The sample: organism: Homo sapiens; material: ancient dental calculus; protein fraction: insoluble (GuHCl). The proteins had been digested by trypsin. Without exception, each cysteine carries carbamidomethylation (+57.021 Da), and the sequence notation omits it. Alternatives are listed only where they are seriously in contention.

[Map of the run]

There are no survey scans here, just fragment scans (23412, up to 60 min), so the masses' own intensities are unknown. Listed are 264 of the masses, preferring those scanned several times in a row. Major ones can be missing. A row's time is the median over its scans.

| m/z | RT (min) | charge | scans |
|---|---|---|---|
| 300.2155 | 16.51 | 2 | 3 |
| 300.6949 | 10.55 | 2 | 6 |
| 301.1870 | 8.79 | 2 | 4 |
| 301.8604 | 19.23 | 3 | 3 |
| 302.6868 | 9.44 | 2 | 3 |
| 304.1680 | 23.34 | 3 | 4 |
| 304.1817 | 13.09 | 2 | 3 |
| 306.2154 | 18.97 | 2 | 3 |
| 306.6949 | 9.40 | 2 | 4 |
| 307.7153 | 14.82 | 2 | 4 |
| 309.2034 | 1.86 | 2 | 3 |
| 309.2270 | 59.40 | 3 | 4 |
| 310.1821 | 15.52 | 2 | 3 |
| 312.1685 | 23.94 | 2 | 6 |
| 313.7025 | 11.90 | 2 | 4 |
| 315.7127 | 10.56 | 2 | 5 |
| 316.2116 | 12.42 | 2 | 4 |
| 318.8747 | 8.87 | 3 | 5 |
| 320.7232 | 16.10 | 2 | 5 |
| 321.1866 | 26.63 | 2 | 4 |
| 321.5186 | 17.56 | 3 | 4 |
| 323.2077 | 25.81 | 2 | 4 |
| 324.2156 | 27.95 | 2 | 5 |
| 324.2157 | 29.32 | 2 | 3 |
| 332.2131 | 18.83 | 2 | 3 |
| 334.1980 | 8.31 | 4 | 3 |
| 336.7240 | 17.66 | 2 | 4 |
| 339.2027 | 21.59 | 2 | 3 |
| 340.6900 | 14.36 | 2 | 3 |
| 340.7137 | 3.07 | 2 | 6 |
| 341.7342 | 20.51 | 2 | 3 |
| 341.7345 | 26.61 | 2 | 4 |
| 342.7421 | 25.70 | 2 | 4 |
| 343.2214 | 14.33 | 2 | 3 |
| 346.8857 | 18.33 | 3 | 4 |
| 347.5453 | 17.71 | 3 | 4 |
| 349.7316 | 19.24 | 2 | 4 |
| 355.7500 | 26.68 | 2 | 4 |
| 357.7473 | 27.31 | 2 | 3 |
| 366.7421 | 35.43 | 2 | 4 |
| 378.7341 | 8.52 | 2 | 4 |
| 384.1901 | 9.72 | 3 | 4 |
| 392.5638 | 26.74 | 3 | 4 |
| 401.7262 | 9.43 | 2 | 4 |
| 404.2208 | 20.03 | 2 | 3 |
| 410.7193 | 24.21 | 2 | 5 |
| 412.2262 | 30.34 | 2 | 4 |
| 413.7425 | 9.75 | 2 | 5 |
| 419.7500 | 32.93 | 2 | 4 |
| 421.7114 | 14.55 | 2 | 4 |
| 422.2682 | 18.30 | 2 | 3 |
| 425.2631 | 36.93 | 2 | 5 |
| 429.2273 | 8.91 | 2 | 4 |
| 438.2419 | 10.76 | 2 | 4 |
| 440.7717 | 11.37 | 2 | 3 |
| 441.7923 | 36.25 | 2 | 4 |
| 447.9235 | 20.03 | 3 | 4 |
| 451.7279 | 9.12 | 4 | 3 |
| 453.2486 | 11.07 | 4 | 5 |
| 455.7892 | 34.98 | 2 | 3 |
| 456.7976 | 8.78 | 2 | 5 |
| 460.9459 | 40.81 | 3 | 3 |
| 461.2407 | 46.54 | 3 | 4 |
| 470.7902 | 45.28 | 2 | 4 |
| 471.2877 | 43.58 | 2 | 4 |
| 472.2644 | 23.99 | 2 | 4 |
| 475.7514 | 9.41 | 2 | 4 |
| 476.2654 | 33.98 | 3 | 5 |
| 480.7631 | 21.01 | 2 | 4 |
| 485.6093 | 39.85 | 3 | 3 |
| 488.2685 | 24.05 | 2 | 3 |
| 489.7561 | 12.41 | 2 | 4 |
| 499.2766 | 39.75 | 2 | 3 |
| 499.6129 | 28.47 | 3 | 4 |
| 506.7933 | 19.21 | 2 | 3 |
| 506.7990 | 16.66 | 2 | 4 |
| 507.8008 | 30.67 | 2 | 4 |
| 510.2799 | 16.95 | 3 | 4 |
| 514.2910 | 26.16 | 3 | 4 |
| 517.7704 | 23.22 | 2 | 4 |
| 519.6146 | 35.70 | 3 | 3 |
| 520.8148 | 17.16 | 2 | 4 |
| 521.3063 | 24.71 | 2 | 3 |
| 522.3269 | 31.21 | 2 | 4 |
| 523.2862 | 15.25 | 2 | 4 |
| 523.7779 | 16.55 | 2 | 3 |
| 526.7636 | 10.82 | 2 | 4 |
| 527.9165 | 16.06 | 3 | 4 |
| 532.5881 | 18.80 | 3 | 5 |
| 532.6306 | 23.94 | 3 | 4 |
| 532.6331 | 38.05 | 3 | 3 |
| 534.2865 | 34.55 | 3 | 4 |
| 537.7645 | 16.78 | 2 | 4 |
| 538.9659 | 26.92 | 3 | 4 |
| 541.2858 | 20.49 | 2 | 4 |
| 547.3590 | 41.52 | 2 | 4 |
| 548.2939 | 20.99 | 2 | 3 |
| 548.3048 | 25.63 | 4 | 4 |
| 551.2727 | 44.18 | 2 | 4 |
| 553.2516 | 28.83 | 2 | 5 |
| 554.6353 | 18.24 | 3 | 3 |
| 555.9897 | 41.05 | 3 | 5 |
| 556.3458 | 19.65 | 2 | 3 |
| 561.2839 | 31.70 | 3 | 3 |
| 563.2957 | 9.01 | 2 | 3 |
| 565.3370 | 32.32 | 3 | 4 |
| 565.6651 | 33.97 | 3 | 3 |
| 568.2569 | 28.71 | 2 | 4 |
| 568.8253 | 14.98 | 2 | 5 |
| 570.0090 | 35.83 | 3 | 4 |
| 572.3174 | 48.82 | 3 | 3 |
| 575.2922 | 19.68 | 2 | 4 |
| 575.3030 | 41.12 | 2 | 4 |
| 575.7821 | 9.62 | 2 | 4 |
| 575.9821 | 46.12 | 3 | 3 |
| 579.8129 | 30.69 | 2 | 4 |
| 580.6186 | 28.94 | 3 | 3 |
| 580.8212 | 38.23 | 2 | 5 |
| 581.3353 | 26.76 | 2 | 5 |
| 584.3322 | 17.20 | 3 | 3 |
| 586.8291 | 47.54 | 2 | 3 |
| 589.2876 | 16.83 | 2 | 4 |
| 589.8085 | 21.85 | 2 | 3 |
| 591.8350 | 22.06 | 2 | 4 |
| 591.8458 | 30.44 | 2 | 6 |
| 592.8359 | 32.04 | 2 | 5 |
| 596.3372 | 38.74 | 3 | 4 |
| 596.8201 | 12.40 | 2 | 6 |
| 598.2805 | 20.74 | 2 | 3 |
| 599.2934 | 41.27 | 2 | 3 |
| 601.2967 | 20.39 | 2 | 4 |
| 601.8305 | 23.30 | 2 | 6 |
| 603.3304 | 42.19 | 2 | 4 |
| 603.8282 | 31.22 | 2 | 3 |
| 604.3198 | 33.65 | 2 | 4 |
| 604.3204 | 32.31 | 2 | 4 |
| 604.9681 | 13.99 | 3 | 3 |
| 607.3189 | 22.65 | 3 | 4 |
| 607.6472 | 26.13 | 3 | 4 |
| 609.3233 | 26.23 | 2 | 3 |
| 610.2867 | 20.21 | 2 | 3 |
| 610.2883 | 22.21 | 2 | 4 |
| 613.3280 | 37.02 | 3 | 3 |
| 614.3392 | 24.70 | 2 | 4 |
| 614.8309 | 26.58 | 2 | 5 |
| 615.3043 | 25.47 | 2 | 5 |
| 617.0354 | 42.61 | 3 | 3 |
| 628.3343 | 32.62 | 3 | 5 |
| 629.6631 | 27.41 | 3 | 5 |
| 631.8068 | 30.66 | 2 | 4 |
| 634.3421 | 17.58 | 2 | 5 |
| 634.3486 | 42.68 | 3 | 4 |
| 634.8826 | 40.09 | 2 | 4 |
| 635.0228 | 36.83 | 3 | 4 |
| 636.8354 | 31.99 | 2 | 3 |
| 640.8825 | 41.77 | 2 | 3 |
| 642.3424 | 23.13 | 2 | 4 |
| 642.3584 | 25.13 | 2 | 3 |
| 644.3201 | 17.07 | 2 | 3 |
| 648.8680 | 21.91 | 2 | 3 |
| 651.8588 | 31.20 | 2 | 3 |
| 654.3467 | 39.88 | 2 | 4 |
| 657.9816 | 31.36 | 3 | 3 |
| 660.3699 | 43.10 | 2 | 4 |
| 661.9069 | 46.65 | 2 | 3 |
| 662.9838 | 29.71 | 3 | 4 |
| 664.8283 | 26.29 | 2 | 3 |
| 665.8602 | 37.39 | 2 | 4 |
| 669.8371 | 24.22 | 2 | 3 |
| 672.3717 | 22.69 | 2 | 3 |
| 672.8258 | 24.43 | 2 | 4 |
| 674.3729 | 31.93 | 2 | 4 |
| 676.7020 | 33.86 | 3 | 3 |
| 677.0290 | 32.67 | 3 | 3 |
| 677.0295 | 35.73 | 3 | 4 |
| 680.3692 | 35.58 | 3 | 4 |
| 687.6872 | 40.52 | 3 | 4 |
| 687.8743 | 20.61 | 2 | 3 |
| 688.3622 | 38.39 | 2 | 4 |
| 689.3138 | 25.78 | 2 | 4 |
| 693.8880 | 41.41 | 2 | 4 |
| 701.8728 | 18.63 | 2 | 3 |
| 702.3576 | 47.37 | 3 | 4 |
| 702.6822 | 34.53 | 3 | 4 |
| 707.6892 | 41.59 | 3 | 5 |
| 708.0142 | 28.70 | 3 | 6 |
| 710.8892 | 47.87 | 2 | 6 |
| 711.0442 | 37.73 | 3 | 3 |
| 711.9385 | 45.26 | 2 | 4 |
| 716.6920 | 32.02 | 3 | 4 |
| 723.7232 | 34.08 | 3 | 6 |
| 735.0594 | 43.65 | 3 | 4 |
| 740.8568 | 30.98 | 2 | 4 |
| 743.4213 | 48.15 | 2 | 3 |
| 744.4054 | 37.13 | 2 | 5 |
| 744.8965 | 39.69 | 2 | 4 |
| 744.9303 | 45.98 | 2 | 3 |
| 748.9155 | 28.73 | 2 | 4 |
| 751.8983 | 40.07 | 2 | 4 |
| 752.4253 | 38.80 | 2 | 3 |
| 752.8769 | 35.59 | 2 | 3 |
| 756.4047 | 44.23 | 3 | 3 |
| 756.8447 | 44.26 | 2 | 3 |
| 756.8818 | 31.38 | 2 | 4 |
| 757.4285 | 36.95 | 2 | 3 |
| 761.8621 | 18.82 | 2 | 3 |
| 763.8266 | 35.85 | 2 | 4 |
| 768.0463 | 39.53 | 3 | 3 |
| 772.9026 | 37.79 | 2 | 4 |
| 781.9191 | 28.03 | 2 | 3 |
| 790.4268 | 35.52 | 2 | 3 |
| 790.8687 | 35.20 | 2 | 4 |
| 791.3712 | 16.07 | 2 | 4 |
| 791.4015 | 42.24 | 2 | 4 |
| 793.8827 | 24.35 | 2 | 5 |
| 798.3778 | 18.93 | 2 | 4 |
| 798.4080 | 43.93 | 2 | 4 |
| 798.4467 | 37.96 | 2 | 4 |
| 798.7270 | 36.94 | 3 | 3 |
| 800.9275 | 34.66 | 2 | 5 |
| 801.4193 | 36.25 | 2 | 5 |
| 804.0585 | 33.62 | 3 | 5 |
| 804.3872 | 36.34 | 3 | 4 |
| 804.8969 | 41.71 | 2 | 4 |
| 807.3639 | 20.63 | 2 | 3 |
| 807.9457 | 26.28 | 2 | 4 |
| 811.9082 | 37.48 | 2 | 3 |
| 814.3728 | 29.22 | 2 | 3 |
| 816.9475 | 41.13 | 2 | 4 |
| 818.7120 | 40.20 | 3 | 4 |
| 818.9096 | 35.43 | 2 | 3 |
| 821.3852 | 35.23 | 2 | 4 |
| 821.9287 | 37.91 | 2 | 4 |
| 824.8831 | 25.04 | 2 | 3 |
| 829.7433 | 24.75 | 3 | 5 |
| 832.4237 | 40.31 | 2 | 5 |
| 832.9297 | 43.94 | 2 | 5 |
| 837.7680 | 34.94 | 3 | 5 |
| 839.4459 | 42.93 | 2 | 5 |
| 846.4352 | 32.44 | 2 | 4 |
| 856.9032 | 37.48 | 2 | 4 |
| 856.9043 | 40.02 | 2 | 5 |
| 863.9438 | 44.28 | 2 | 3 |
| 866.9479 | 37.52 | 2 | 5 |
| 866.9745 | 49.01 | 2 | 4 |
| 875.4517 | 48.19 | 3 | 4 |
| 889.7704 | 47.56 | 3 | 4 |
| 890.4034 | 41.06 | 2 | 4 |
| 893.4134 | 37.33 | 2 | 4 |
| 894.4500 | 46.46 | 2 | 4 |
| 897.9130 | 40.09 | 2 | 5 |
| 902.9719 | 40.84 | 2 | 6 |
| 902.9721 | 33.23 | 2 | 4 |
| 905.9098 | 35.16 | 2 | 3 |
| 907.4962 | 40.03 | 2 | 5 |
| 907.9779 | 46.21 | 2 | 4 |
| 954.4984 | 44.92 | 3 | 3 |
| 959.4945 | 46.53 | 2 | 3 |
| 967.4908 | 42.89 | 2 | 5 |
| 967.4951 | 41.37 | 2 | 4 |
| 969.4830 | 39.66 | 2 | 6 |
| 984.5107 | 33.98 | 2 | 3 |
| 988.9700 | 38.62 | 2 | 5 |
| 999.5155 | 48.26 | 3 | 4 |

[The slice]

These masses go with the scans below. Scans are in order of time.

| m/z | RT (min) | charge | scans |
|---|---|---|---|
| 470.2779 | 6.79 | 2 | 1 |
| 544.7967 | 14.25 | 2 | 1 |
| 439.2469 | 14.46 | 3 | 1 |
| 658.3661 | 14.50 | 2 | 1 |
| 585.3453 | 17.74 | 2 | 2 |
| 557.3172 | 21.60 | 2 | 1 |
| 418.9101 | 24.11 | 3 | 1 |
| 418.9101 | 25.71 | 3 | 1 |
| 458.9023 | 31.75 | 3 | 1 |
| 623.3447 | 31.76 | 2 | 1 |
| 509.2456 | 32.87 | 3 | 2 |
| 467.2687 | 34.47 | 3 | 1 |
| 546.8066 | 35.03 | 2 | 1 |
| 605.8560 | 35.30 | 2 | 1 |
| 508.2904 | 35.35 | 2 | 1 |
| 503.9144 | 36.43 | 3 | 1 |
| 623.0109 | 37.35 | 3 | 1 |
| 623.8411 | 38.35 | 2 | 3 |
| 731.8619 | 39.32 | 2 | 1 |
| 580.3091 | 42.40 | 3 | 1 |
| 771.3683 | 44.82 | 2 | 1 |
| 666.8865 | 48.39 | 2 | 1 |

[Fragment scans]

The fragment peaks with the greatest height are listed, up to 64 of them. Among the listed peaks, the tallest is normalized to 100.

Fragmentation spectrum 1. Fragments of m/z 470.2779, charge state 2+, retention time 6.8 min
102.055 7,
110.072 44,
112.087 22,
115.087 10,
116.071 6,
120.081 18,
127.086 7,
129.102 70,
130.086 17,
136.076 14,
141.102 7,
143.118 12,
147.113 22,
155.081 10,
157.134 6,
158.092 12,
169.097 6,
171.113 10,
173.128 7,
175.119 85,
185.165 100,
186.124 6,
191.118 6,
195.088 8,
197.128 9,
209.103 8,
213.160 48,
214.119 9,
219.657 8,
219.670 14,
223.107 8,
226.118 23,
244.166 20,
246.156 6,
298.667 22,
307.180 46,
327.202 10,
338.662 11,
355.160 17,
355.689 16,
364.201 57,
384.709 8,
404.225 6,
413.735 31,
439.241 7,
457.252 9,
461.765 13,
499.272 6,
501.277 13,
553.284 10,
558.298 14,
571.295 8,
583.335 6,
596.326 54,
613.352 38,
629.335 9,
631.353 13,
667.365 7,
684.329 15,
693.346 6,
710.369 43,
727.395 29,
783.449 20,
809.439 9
First choice: no confident match

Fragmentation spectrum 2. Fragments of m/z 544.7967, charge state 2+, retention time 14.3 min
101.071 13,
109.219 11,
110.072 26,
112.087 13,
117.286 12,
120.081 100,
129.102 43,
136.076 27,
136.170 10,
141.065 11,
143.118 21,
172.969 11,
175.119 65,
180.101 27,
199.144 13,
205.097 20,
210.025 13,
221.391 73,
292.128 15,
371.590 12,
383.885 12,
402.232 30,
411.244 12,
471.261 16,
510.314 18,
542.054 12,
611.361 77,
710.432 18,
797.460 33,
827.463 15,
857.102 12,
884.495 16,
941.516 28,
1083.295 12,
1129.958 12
First choice: FGSSVTVVHR
P(correct): 99%
Interpreted peaks:
imm(F): 120.081
y5+: 611.361
y1+: 175.119
y7+: 797.460
y9+: 941.516
imm(H): 110.072
b2+: 205.097
y4+: 510.314
y6+: 710.432
y9++: 471.261
y8+: 884.495
b3+: 292.128
imm(R-NH3): 112.087
int. VV: 199.144
y3+: 411.244

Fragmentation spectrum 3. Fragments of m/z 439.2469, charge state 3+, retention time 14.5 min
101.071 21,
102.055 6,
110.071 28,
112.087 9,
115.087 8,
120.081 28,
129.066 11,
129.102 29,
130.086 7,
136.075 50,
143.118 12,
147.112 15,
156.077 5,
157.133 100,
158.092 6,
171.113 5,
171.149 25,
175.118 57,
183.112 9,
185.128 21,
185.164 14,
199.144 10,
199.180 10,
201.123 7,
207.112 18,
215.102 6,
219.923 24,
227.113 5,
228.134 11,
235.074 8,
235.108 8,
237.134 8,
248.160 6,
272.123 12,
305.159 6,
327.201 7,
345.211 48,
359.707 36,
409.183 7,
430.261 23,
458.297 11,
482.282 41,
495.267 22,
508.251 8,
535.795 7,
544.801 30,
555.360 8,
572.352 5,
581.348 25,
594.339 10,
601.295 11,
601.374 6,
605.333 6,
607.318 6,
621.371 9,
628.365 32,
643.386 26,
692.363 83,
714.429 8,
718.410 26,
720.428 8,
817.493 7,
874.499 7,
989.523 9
First choice: GAVVDGVHVHAVR
P(correct): 99%
Interpreted peaks:
y1+: 175.118
y4+: 482.282
y6++: 359.707
y10++: 544.801
imm(H): 110.071
y6+: 718.410
y5+: 581.348
y9++: 495.267
a2+: 101.071
int. VDG: 272.123
b3+: 228.134
b2+: 129.066
y11++: 594.339
y9+: 989.523
imm(R-NH3): 112.087
y10-H2O++: 535.795
int. DGVH: 409.183
y8+: 874.499
b4+: 327.201
y1-NH3+: 158.092

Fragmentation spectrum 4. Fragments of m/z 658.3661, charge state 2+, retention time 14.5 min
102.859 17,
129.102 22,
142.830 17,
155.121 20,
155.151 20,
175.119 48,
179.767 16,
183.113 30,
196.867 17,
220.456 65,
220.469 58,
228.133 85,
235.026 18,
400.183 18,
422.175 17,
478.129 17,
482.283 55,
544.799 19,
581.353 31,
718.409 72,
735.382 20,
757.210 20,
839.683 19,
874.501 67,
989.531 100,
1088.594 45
Same neutral mass as scan 3, in a different charge state and at about the same time. The peaks in common include that scan's b3+, y1+, y4+, y5+, y6+, y8+, y9+ and y10++.
First choice: GAVVDGVHVHAVR
P(correct): 99%
Interpreted peaks:
y9+: 989.531
b3+: 228.133
y6+: 718.409
y8+: 874.501
y4+: 482.283
y1+: 175.119
y10+: 1088.594
y5+: 581.353
b8+: 735.382
y10++: 544.799

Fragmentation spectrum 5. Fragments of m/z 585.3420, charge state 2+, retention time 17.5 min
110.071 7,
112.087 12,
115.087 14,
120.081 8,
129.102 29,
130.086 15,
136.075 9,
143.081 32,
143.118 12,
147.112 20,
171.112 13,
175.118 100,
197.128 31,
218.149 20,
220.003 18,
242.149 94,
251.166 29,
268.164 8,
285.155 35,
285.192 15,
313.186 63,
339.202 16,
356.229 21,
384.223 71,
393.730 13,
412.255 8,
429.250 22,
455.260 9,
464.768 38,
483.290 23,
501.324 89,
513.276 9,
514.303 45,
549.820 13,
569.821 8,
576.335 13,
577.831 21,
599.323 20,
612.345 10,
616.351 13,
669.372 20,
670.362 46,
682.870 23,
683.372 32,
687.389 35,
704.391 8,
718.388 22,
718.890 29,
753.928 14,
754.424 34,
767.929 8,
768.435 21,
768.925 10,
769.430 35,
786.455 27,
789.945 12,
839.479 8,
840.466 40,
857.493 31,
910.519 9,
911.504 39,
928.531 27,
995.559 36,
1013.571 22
First choice: AAVAAVADAVRR
P(correct): 99%
Interpreted peaks:
y1+: 175.118
b3+: 242.149
y4+: 501.324
b5+: 384.223
b4+: 313.186
y6-NH3+: 670.362
y10++: 514.303
y8-NH3+: 840.466
y9-NH3+: 911.504
y9++: 464.768
b11+: 995.559
y7-NH3+: 769.430
y6+: 687.389
b2+: 143.081
y8+: 857.493
y9+: 928.531
y7+: 786.455
b6+: 483.290
y8++: 429.250
a5+: 356.229
y6-H2O+: 669.372
y5-NH3+: 599.323
a4+: 285.192
a2+: 115.087
y5+: 616.351
y7++: 393.730
y11++: 549.820
parent-H2O++: 576.335
int. AV: 171.112
int. AV-CO: 143.118
imm(R-NH3): 112.087
y9-H2O+: 910.519
y8-H2O+: 839.479

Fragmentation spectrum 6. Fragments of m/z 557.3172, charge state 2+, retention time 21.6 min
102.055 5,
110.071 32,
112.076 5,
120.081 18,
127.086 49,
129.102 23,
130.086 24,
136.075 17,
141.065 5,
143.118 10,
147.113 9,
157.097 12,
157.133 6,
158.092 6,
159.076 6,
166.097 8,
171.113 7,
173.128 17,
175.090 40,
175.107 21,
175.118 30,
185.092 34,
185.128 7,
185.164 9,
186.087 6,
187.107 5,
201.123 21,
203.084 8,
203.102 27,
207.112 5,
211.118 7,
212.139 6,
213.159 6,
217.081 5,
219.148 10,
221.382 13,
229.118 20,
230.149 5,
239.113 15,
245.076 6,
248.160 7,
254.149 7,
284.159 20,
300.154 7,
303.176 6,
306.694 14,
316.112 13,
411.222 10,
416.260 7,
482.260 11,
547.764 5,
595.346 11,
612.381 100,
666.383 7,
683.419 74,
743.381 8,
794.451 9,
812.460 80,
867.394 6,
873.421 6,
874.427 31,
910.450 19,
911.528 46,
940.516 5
First choice: TTVEAPVLQR
P(correct): 99%
Interpreted peaks:
y5+: 612.381
y7+: 812.460
y6+: 683.419
y8+: 911.528
b2-H2O+: 185.092
y1+: 175.118
b2+: 203.102
a2+: 175.107
int. TV: 201.123
int. VE: 229.118
b3-H2O+: 284.159
int. TV-CO: 173.128
y5++: 306.694
y7-H2O+: 794.451
int. VL-CO: 185.164
y3+: 416.260
int. VEA: 300.154
y2+: 303.176
int. VL: 213.159
y1-NH3+: 158.092
imm(E): 102.055

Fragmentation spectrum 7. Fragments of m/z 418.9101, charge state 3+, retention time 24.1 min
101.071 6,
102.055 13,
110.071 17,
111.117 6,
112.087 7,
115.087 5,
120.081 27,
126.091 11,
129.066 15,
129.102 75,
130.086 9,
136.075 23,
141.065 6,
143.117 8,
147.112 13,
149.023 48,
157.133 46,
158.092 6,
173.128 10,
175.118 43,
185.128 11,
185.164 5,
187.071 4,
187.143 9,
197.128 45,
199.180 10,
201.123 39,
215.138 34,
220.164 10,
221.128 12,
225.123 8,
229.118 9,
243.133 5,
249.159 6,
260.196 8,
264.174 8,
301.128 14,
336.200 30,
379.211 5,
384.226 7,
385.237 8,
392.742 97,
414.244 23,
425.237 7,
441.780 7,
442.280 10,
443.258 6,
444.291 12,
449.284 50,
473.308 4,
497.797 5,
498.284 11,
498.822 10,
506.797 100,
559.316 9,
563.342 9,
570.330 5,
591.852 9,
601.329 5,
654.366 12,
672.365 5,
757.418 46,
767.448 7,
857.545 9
First choice: ELDLLTRPAAR
P(correct): 99%
Interpreted peaks:
y9++: 506.797
y7++: 392.742
y8++: 449.284
y1+: 175.118
int. LD-CO: 201.123
a2+: 215.138
y6++: 336.200
y4+: 414.244
a1+: 102.055
y6-NH3+: 654.366
y9-NH3++: 498.284
int. LD: 229.118
y10++: 563.342
b2-H2O+: 225.123
y7-NH3+: 767.448
imm(R-NH3): 112.087
y7-NH3++: 384.226
y1-NH3+: 158.092
b2+: 243.133

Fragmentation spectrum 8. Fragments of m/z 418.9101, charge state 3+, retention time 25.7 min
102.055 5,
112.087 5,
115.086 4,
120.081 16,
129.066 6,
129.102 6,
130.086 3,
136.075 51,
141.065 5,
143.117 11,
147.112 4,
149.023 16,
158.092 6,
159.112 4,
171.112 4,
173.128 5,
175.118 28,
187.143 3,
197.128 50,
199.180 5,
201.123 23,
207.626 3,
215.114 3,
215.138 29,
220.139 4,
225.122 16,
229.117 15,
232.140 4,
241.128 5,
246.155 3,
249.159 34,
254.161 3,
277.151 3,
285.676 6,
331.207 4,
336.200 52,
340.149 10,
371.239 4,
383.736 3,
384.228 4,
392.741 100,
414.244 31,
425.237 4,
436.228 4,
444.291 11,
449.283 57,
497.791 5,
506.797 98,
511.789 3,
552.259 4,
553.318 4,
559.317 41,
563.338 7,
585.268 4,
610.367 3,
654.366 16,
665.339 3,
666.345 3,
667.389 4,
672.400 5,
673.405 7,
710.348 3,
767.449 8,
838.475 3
The same precursor as scan 7, but 2 min later. Shared peaks include scan 7's y1+, y4+, y6++, y7++, y8++, y9++ and y10++.
First choice: ELDLLTRPAAR
P(correct): 99%
Interpreted peaks:
y7++: 392.741
y9++: 506.797
y8++: 449.283
y6++: 336.200
y4+: 414.244
a2+: 215.138
y1+: 175.118
int. LD-CO: 201.123
b2-H2O+: 225.122
y6-NH3+: 654.366
int. LD: 229.117
b3-H2O+: 340.149
y7-NH3+: 767.449
y10++: 563.338
y5++: 285.676
y1-NH3+: 158.092
y9-H2O++: 497.791
imm(R-NH3): 112.087
a1+: 102.055
y5-NH3+: 553.318
int. LTR: 371.239
y7-NH3++: 384.228
y7-H2O++: 383.736
int. RP: 254.161
y2+: 246.155
y4++: 207.626

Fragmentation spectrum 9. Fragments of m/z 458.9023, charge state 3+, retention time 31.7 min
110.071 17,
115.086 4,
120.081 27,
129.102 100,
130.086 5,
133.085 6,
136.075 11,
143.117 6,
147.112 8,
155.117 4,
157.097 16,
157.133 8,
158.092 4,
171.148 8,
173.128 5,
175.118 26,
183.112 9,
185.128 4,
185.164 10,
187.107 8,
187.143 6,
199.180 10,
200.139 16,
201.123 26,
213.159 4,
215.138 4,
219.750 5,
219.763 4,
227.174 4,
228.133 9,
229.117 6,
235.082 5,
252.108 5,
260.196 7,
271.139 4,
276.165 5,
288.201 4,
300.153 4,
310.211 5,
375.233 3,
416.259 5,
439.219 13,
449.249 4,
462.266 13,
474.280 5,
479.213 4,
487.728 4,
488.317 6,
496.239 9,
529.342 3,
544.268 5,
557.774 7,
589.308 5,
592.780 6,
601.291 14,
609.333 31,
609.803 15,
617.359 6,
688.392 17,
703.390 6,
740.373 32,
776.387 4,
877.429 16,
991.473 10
First choice: GVNLNHMFSVTR
P(correct): 99%
Interpreted peaks:
a2+: 129.102
y6+: 740.373
y5+: 609.333
imm(F): 120.081
y1+: 175.118
int. VT: 201.123
imm(H): 110.071
b2+: 157.097
int. NL-CO: 200.139
y7+: 877.429
y10++: 609.803
y10-NH3++: 601.291
y4+: 462.266
y7++: 439.219
y8+: 991.473
y8++: 496.239
int. NL: 228.133
int. VT-H2O: 183.112
int. SV: 187.107
y2+: 276.165
int. VT-CO: 173.128
int. NH: 252.108
y9-NH3++: 544.268
b3+: 271.139
y1-NH3+: 158.092
y8-NH3++: 487.728
y3+: 375.233

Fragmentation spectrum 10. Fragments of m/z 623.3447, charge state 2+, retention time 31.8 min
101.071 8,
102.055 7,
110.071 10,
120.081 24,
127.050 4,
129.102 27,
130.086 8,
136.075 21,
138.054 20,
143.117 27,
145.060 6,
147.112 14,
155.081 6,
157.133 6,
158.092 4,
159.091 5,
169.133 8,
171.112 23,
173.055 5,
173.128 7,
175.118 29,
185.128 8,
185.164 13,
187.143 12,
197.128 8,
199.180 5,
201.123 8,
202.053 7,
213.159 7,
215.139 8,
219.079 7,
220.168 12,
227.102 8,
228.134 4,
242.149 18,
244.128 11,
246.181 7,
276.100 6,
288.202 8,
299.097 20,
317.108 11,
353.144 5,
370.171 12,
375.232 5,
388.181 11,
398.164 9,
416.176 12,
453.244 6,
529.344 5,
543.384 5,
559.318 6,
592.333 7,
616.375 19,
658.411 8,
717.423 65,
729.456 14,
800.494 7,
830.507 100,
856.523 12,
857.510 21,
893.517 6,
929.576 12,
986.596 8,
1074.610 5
First choice: GN(deam)SGVITSQILR
P(correct): 98%
Interpreted peaks:
y7+: 830.507
y6+: 717.423
y1+: 175.118
b4-H2O+: 299.097
y5+: 616.375
b5+: 416.176
y8+: 929.576
int. SGV: 244.128
a5+: 388.181
b4+: 317.108
b5-H2O+: 398.164
y9+: 986.596
imm(Q): 101.071
y2+: 288.202
a2+: 145.060
b2+: 173.055
y4+: 529.344
y1-NH3+: 158.092

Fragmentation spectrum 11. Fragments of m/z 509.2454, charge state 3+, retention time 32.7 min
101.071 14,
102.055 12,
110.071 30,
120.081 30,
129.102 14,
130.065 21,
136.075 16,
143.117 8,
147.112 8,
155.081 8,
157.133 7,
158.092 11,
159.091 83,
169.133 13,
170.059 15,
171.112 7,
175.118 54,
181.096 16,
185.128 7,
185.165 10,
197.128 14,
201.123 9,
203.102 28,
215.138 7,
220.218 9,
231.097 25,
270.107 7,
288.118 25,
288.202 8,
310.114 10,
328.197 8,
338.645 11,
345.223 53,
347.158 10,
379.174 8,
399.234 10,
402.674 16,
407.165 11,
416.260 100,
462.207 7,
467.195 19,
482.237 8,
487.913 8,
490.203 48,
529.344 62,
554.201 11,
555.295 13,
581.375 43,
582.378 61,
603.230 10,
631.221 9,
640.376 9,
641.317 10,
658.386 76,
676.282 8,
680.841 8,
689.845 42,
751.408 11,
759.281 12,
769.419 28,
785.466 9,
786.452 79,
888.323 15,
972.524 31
First choice: M(ox)PGDHWQELAGLR
P(correct): 99%
Interpreted peaks:
y4+: 416.260
imm(W): 159.091
y6+: 658.386
y5+: 529.344
y1+: 175.118
y3+: 345.223
b5-CH4SO+: 490.203
y12++: 689.845
y8+: 972.524
imm(H): 110.071
y7-NH3+: 769.419
b2-CH4SO+: 181.096
imm(Q): 101.071
y9++: 555.295
imm(E): 102.055
b5+: 554.201
y1-NH3+: 158.092
int. PGDH: 407.165
y11++: 641.317
int. GDH: 310.114
y4-NH3+: 399.234
y6-H2O+: 640.376
y2+: 288.202
int. PG: 155.081
b6-CH4SO+: 676.282
parent-CH4SO+++: 487.913
int. GL-CO: 143.117
y12-H2O++: 680.841
y3-NH3+: 328.197
int. GL: 171.112
int. LA: 185.128
int. LA-CO: 157.133
int. PGD: 270.107

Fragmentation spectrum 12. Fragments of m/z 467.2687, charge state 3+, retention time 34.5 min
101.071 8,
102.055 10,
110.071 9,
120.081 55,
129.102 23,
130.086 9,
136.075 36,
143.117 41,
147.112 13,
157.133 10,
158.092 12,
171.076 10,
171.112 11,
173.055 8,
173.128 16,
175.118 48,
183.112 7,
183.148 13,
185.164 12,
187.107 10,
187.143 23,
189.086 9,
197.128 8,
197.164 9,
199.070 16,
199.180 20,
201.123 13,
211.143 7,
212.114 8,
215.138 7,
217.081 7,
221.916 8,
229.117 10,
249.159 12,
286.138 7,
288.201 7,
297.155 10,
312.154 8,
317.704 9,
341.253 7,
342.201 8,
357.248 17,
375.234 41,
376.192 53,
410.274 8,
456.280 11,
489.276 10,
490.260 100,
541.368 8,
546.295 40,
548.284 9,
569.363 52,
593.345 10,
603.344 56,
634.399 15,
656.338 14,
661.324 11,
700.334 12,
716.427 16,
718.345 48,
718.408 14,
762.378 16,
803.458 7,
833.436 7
First choice: KVLDLIGDGLSNR
P(correct): 99%
Interpreted peaks:
y3+: 376.192
b5+: 569.363
y1+: 175.118
y7+: 718.345
y5+: 546.295
y7-H2O+: 700.334
y1-NH3+: 158.092
b4+: 456.280
y6+: 661.324
y4+: 489.276
a5+: 541.368
int. LDL: 342.201
b3+: 341.253
int. IGD: 286.138
b2-NH3+: 211.143

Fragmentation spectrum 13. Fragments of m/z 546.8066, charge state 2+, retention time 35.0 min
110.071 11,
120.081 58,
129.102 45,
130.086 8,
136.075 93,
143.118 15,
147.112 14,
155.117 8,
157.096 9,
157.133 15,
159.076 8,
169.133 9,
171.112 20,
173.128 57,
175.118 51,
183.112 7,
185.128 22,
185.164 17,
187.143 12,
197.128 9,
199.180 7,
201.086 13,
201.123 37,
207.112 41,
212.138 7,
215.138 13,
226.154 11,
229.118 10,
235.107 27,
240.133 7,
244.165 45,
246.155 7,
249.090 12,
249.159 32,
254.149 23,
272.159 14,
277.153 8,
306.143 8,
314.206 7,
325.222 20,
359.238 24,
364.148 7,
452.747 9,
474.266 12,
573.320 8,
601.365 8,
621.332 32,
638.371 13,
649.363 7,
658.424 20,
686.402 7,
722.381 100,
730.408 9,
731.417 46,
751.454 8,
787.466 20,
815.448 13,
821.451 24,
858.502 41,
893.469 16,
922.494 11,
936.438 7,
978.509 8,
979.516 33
First choice: LGTVTFDIAR
P(correct): 99%
Interpreted peaks:
y6+: 722.381
imm(F): 120.081
y1+: 175.118
a3+: 244.165
y9+: 979.516
y5+: 621.332
y7+: 821.451
y3+: 359.238
b3-H2O+: 254.149
b2+: 171.112
a2+: 143.118
b3+: 272.159
y4+: 474.266
y8+: 922.494
y8-H2O++: 452.747
y2+: 246.155
int. TFD: 364.148

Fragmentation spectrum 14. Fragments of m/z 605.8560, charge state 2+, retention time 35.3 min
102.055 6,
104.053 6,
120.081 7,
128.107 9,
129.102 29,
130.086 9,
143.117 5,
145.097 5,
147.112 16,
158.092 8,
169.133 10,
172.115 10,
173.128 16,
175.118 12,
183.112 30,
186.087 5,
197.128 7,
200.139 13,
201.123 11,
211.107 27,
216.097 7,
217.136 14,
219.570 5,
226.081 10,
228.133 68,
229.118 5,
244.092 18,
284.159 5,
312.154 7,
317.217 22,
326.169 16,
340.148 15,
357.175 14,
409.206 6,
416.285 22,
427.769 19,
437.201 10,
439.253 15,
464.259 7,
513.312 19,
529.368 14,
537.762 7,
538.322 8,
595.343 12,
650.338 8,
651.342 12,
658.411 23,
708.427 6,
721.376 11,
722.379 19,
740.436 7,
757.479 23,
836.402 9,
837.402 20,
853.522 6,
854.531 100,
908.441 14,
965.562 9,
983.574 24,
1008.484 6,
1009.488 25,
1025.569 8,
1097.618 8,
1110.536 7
First choice: LNEPVEIVGIK
P(correct): 99%
Interpreted peaks:
y8+: 854.531
b2+: 228.133
y1-H2O+: 129.102
b2-NH3+: 211.107
y9+: 983.574
y6+: 658.411
y7+: 757.479
y3+: 317.217
y4+: 416.285
y8++: 427.769
int. NE: 244.092
int. EPV: 326.169
y1+: 147.112
int. PVEI: 439.253
b3-NH3+: 340.148
b3+: 357.175
y5+: 529.368
a2+: 200.139
int. PVEIVG: 595.343
int. VE-CO: 201.123
int. NE-H2O: 226.081
b4-NH3+: 437.201
int. PV-CO: 169.133
y9-H2O+: 965.562
y1-NH3+: 130.086
y10+: 1097.618
int. PVEIV: 538.322
int. NE-CO: 216.097
int. PV: 197.128
imm(E): 102.055
int. VE: 229.118

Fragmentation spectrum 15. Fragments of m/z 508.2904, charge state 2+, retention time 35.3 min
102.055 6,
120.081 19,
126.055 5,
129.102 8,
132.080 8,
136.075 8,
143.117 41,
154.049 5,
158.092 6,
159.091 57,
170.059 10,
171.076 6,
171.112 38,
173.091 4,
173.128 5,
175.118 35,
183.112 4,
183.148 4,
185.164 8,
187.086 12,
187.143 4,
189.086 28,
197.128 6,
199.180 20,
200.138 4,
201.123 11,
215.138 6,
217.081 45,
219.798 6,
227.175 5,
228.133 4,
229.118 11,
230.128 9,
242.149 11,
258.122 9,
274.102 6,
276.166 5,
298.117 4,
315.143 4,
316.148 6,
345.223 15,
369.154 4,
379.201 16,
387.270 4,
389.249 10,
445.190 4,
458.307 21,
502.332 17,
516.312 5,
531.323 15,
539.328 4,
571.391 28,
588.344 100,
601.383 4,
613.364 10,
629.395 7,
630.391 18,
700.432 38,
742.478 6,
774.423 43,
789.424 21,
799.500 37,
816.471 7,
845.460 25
First choice: GLAWGGSLVR
P(correct): 99%
Interpreted peaks:
y6+: 588.344
imm(W): 159.091
y7+: 774.423
a2+: 143.117
b2+: 171.112
y1+: 175.118
y8+: 845.460
y7-NH3++: 379.201
y5+: 531.323
b3+: 242.149
int. SL: 201.123
int. AW: 258.122
int. AW-CO: 230.128
y1-NH3+: 158.092
int. SL-CO: 173.128
int. SL-H2O: 183.112
y3+: 387.270
int. AWG: 315.143

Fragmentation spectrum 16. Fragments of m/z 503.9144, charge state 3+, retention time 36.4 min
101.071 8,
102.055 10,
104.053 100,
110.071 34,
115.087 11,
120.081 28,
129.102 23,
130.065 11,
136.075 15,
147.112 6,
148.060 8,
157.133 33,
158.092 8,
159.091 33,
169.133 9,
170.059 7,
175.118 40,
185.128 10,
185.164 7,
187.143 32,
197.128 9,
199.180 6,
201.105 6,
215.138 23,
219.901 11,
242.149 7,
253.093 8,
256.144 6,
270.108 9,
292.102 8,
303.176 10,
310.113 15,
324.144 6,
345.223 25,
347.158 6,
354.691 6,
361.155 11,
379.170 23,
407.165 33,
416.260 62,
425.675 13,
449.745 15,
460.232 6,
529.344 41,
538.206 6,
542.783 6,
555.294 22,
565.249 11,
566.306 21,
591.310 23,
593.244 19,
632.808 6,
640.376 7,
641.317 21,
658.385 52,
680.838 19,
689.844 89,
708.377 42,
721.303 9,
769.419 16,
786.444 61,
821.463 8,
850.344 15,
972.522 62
Compared with scan 11, the neutral mass is about 15.99 Da lighter. Shared peaks include that scan's y3+, y4+, y5+, y6+, y8+, y9++, y11++ and y12++. Shifted by that mass: that scan's b5+ to 538.206.
First choice: MPGDHWQELAGLR
P(correct): 99%
Interpreted peaks:
imm(M): 104.053
y12++: 689.844
y8+: 972.522
y4+: 416.260
y7+: 786.444
y6+: 658.385
y5+: 529.344
y1+: 175.118
imm(H): 110.071
imm(W): 159.091
int. LA-CO: 157.133
int. PGDH: 407.165
y3+: 345.223
y9++: 555.294
y11++: 641.317
y12-H2O++: 680.838
int. PGDHW: 593.244
y7-NH3+: 769.419
int. GDH: 310.113
int. LA: 185.128
imm(E): 102.055
int. PGDHWQ: 721.303
int. PGD: 270.108
y1-NH3+: 158.092
int. DH: 253.093
imm(Q): 101.071
int. LAG: 242.149
y6-H2O+: 640.376
y11-NH3++: 632.808
int. HW: 324.144
a2+: 201.105
b5+: 538.206
y12+++: 460.232

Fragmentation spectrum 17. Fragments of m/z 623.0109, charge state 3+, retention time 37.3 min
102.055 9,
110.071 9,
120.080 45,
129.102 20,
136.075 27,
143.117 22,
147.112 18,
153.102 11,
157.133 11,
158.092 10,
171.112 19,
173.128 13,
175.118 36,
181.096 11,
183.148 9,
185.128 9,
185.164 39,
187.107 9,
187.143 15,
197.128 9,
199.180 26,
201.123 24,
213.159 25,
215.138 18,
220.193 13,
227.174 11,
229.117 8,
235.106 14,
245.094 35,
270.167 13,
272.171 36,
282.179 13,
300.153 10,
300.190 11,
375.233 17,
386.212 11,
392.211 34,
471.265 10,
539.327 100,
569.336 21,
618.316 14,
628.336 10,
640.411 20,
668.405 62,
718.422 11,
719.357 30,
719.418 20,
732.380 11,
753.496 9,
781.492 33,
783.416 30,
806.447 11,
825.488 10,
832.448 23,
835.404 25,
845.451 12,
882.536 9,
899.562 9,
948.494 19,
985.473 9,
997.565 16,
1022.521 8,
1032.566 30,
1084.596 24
First choice: unknown

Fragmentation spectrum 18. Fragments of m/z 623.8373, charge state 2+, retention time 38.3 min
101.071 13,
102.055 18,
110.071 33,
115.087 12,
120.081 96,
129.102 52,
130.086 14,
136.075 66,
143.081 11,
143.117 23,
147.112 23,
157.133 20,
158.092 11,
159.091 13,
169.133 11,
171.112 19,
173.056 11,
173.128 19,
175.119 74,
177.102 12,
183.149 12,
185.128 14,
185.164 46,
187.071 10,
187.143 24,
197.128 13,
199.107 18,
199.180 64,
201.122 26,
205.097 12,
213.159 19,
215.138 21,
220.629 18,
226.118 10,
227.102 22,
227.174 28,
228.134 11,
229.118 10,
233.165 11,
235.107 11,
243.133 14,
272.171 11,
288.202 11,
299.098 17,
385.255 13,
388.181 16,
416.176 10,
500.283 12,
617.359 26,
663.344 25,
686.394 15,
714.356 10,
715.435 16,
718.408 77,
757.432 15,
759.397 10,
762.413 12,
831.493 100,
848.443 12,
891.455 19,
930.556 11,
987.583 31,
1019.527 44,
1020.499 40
Against scan 10, this peptide measures about 0.99 Da heavier. The peaks in common include scan 10's b2+, b5+, y1+ and y2+. Moved by the same mass: that scan's y5+ to 617.359, y6+ to 718.408, y7+ to 831.493, y8+ to 930.556, y9+ to 987.583.
First choice: GN(deam)SGVITSQ(deam)ILR
P(correct): 99%
Interpreted peaks:
y7+: 831.493
y6+: 718.408
y1+: 175.119
y9+: 987.583
y5+: 617.359
b4-H2O+: 299.098
a5+: 388.181
y8+: 930.556
y1-NH3+: 158.092
b2+: 173.056
y2+: 288.202
b5+: 416.176

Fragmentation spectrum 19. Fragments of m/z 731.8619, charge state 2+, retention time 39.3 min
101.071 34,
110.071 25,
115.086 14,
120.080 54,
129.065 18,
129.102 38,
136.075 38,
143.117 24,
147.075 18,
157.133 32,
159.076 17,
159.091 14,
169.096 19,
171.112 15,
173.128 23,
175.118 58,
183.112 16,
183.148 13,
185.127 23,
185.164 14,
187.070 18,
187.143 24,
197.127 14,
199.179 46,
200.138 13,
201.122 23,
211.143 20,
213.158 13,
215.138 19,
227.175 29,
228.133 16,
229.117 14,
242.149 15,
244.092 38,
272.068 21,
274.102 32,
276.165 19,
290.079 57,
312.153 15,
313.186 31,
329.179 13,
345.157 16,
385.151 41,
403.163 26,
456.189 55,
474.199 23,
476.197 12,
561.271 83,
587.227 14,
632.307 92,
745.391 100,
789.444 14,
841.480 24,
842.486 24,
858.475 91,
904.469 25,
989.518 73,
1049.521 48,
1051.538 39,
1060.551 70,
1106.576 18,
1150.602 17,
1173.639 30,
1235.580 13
First choice: ECIAMLLAGGQGSR
P(correct): 99%
Interpreted peaks:
y8+: 745.391
y7+: 632.307
y9+: 858.475
y6+: 561.271
y10+: 989.518
y11+: 1060.551
y1+: 175.118
b2+: 290.079
b4-H2O+: 456.189
int. LL-CO: 199.179
b3-H2O+: 385.151
imm(Q): 101.071
int. IA-CO: 157.133
y12+: 1173.639
int. LL: 227.175
b3+: 403.163
b4+: 474.199
int. IA: 185.127
b2-H2O+: 272.068
int. AG: 129.065
int. CIA: 345.157
int. LAG: 242.149
b5-H2O+: 587.227
int. CIAM: 476.197

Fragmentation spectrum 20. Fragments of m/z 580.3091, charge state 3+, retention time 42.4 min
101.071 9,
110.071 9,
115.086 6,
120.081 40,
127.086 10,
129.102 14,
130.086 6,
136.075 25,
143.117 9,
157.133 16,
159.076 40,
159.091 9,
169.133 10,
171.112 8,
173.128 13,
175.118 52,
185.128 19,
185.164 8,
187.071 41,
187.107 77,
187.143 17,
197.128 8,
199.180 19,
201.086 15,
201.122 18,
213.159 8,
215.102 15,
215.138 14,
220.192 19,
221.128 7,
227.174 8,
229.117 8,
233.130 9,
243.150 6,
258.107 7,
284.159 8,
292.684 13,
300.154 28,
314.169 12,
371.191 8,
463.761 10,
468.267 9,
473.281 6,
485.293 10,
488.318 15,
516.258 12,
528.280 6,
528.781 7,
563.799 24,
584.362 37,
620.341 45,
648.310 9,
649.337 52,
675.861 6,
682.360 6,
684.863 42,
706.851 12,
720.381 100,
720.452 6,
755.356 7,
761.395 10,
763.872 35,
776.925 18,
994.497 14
First choice: DALAELAEQVDVPGRR
P(correct): 99%
Interpreted peaks:
y13++: 720.381
int. VD-CO: 187.107
y1+: 175.118
y11++: 620.341
y12++: 684.863
b2+: 187.071
a2+: 159.076
y5+: 584.362
b3+: 300.154
y10++: 563.799
int. AL: 185.128
y14++: 776.925
int. AL-CO: 157.133
int. AE: 201.086
int. VD: 215.102
y5++: 292.684
int. LAE: 314.169
y4+: 485.293
y8++: 463.761
int. VP-CO: 169.133
imm(Q): 101.071
y4-NH3+: 468.267
int. VP: 197.128
b4+: 371.191
y9++ iso1: 528.781
int. EQ: 258.107
y9++: 528.280
y12-H2O++: 675.861
y6-NH3+: 682.360
y4++: 243.150

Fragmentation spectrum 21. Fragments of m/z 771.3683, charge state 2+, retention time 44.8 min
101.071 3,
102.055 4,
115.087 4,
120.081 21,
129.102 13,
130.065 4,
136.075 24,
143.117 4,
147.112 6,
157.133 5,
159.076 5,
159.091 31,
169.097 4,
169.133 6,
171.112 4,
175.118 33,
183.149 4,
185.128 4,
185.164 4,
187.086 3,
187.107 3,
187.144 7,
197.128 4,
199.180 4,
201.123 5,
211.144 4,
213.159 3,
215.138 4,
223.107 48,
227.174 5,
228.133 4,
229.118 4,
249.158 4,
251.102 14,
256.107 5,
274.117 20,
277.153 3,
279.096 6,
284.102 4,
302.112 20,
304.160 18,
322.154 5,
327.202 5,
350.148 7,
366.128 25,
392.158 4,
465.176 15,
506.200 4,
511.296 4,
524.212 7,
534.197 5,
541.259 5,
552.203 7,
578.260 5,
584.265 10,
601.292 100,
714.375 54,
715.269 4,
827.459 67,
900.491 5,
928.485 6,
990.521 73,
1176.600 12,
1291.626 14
First choice: SYDWYLLPAEER
P(correct): 99%
Interpreted peaks:
y5+: 601.292
y8+: 990.521
y7+: 827.459
y6+: 714.375
a2+: 223.107
y1+: 175.118
imm(W): 159.091
b3+: 366.128
imm(Y): 136.075
int. DW: 302.112
int. DW-CO: 274.117
y2+: 304.160
int. YDW: 465.176
b2+: 251.102
y10+: 1291.626
y9+: 1176.600
y5-NH3+: 584.265
b4+: 552.203
int. WY: 350.148
a4+: 524.212
int. YD: 279.096
int. DWYL: 578.260
int. WY-CO: 322.154
b4-H2O+: 534.197
int. LL: 227.174
int. LL-CO: 199.180
int. LP-CO: 183.149
imm(E): 102.055
int. YL-CO: 249.158
b5+: 715.269
int. PA: 169.097
int. LP: 211.144
int. YL: 277.153

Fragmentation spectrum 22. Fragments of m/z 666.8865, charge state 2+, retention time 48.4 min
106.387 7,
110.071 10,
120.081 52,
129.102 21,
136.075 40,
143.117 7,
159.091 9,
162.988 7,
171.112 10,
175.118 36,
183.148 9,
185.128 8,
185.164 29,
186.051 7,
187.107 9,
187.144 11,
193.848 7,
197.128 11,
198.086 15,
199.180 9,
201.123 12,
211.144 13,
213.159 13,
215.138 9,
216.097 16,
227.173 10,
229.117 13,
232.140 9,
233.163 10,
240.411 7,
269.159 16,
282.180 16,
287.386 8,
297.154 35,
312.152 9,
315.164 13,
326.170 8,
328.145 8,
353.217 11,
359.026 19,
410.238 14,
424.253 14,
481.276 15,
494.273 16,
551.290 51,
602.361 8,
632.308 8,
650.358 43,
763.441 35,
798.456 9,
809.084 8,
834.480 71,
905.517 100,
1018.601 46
First choice: GASVLAALVGYVGR
P(correct): 99%
Interpreted peaks:
y9+: 905.517
y8+: 834.480
y5+: 551.290
y10+: 1018.601
y6+: 650.358
imm(Y): 136.075
y1+: 175.118
b4-H2O+: 297.154
y7+: 763.441
int. VL-CO: 185.164
b3+: 216.097
y4+: 494.273
b3-H2O+: 198.086
b6-H2O+: 481.276
b5-H2O+: 410.238
int. VL: 213.159
b4+: 315.164
int. SV: 187.107
y2+: 232.140
int. LA: 185.128

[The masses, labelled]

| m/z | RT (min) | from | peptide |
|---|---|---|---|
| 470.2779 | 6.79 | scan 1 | no label |
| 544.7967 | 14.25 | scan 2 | FGSSVTVVHR |
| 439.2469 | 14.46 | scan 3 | GAVVDGVHVHAVR |
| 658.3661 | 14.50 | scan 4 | GAVVDGVHVHAVR |
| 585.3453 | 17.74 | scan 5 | AAVAAVADAVRR |
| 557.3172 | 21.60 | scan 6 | TTVEAPVLQR |
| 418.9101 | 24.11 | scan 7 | ELDLLTRPAAR |
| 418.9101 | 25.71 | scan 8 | ELDLLTRPAAR |
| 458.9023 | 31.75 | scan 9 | GVNLNHMFSVTR |
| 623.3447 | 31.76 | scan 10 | GN(deam)SGVITSQILR |
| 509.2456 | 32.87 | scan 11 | M(ox)PGDHWQELAGLR |
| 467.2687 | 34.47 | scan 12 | KVLDLIGDGLSNR |
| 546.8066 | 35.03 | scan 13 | LGTVTFDIAR |
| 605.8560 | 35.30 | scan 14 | LNEPVEIVGIK |
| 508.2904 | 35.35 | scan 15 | GLAWGGSLVR |
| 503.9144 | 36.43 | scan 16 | MPGDHWQELAGLR |
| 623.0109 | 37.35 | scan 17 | no label |
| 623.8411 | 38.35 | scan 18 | GN(deam)SGVITSQ(deam)ILR |
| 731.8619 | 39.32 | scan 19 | ECIAMLLAGGQGSR |
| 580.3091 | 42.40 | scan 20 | DALAELAEQVDVPGRR |
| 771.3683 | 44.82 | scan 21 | SYDWYLLPAEER |
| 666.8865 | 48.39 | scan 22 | GASVLAALVGYVGR |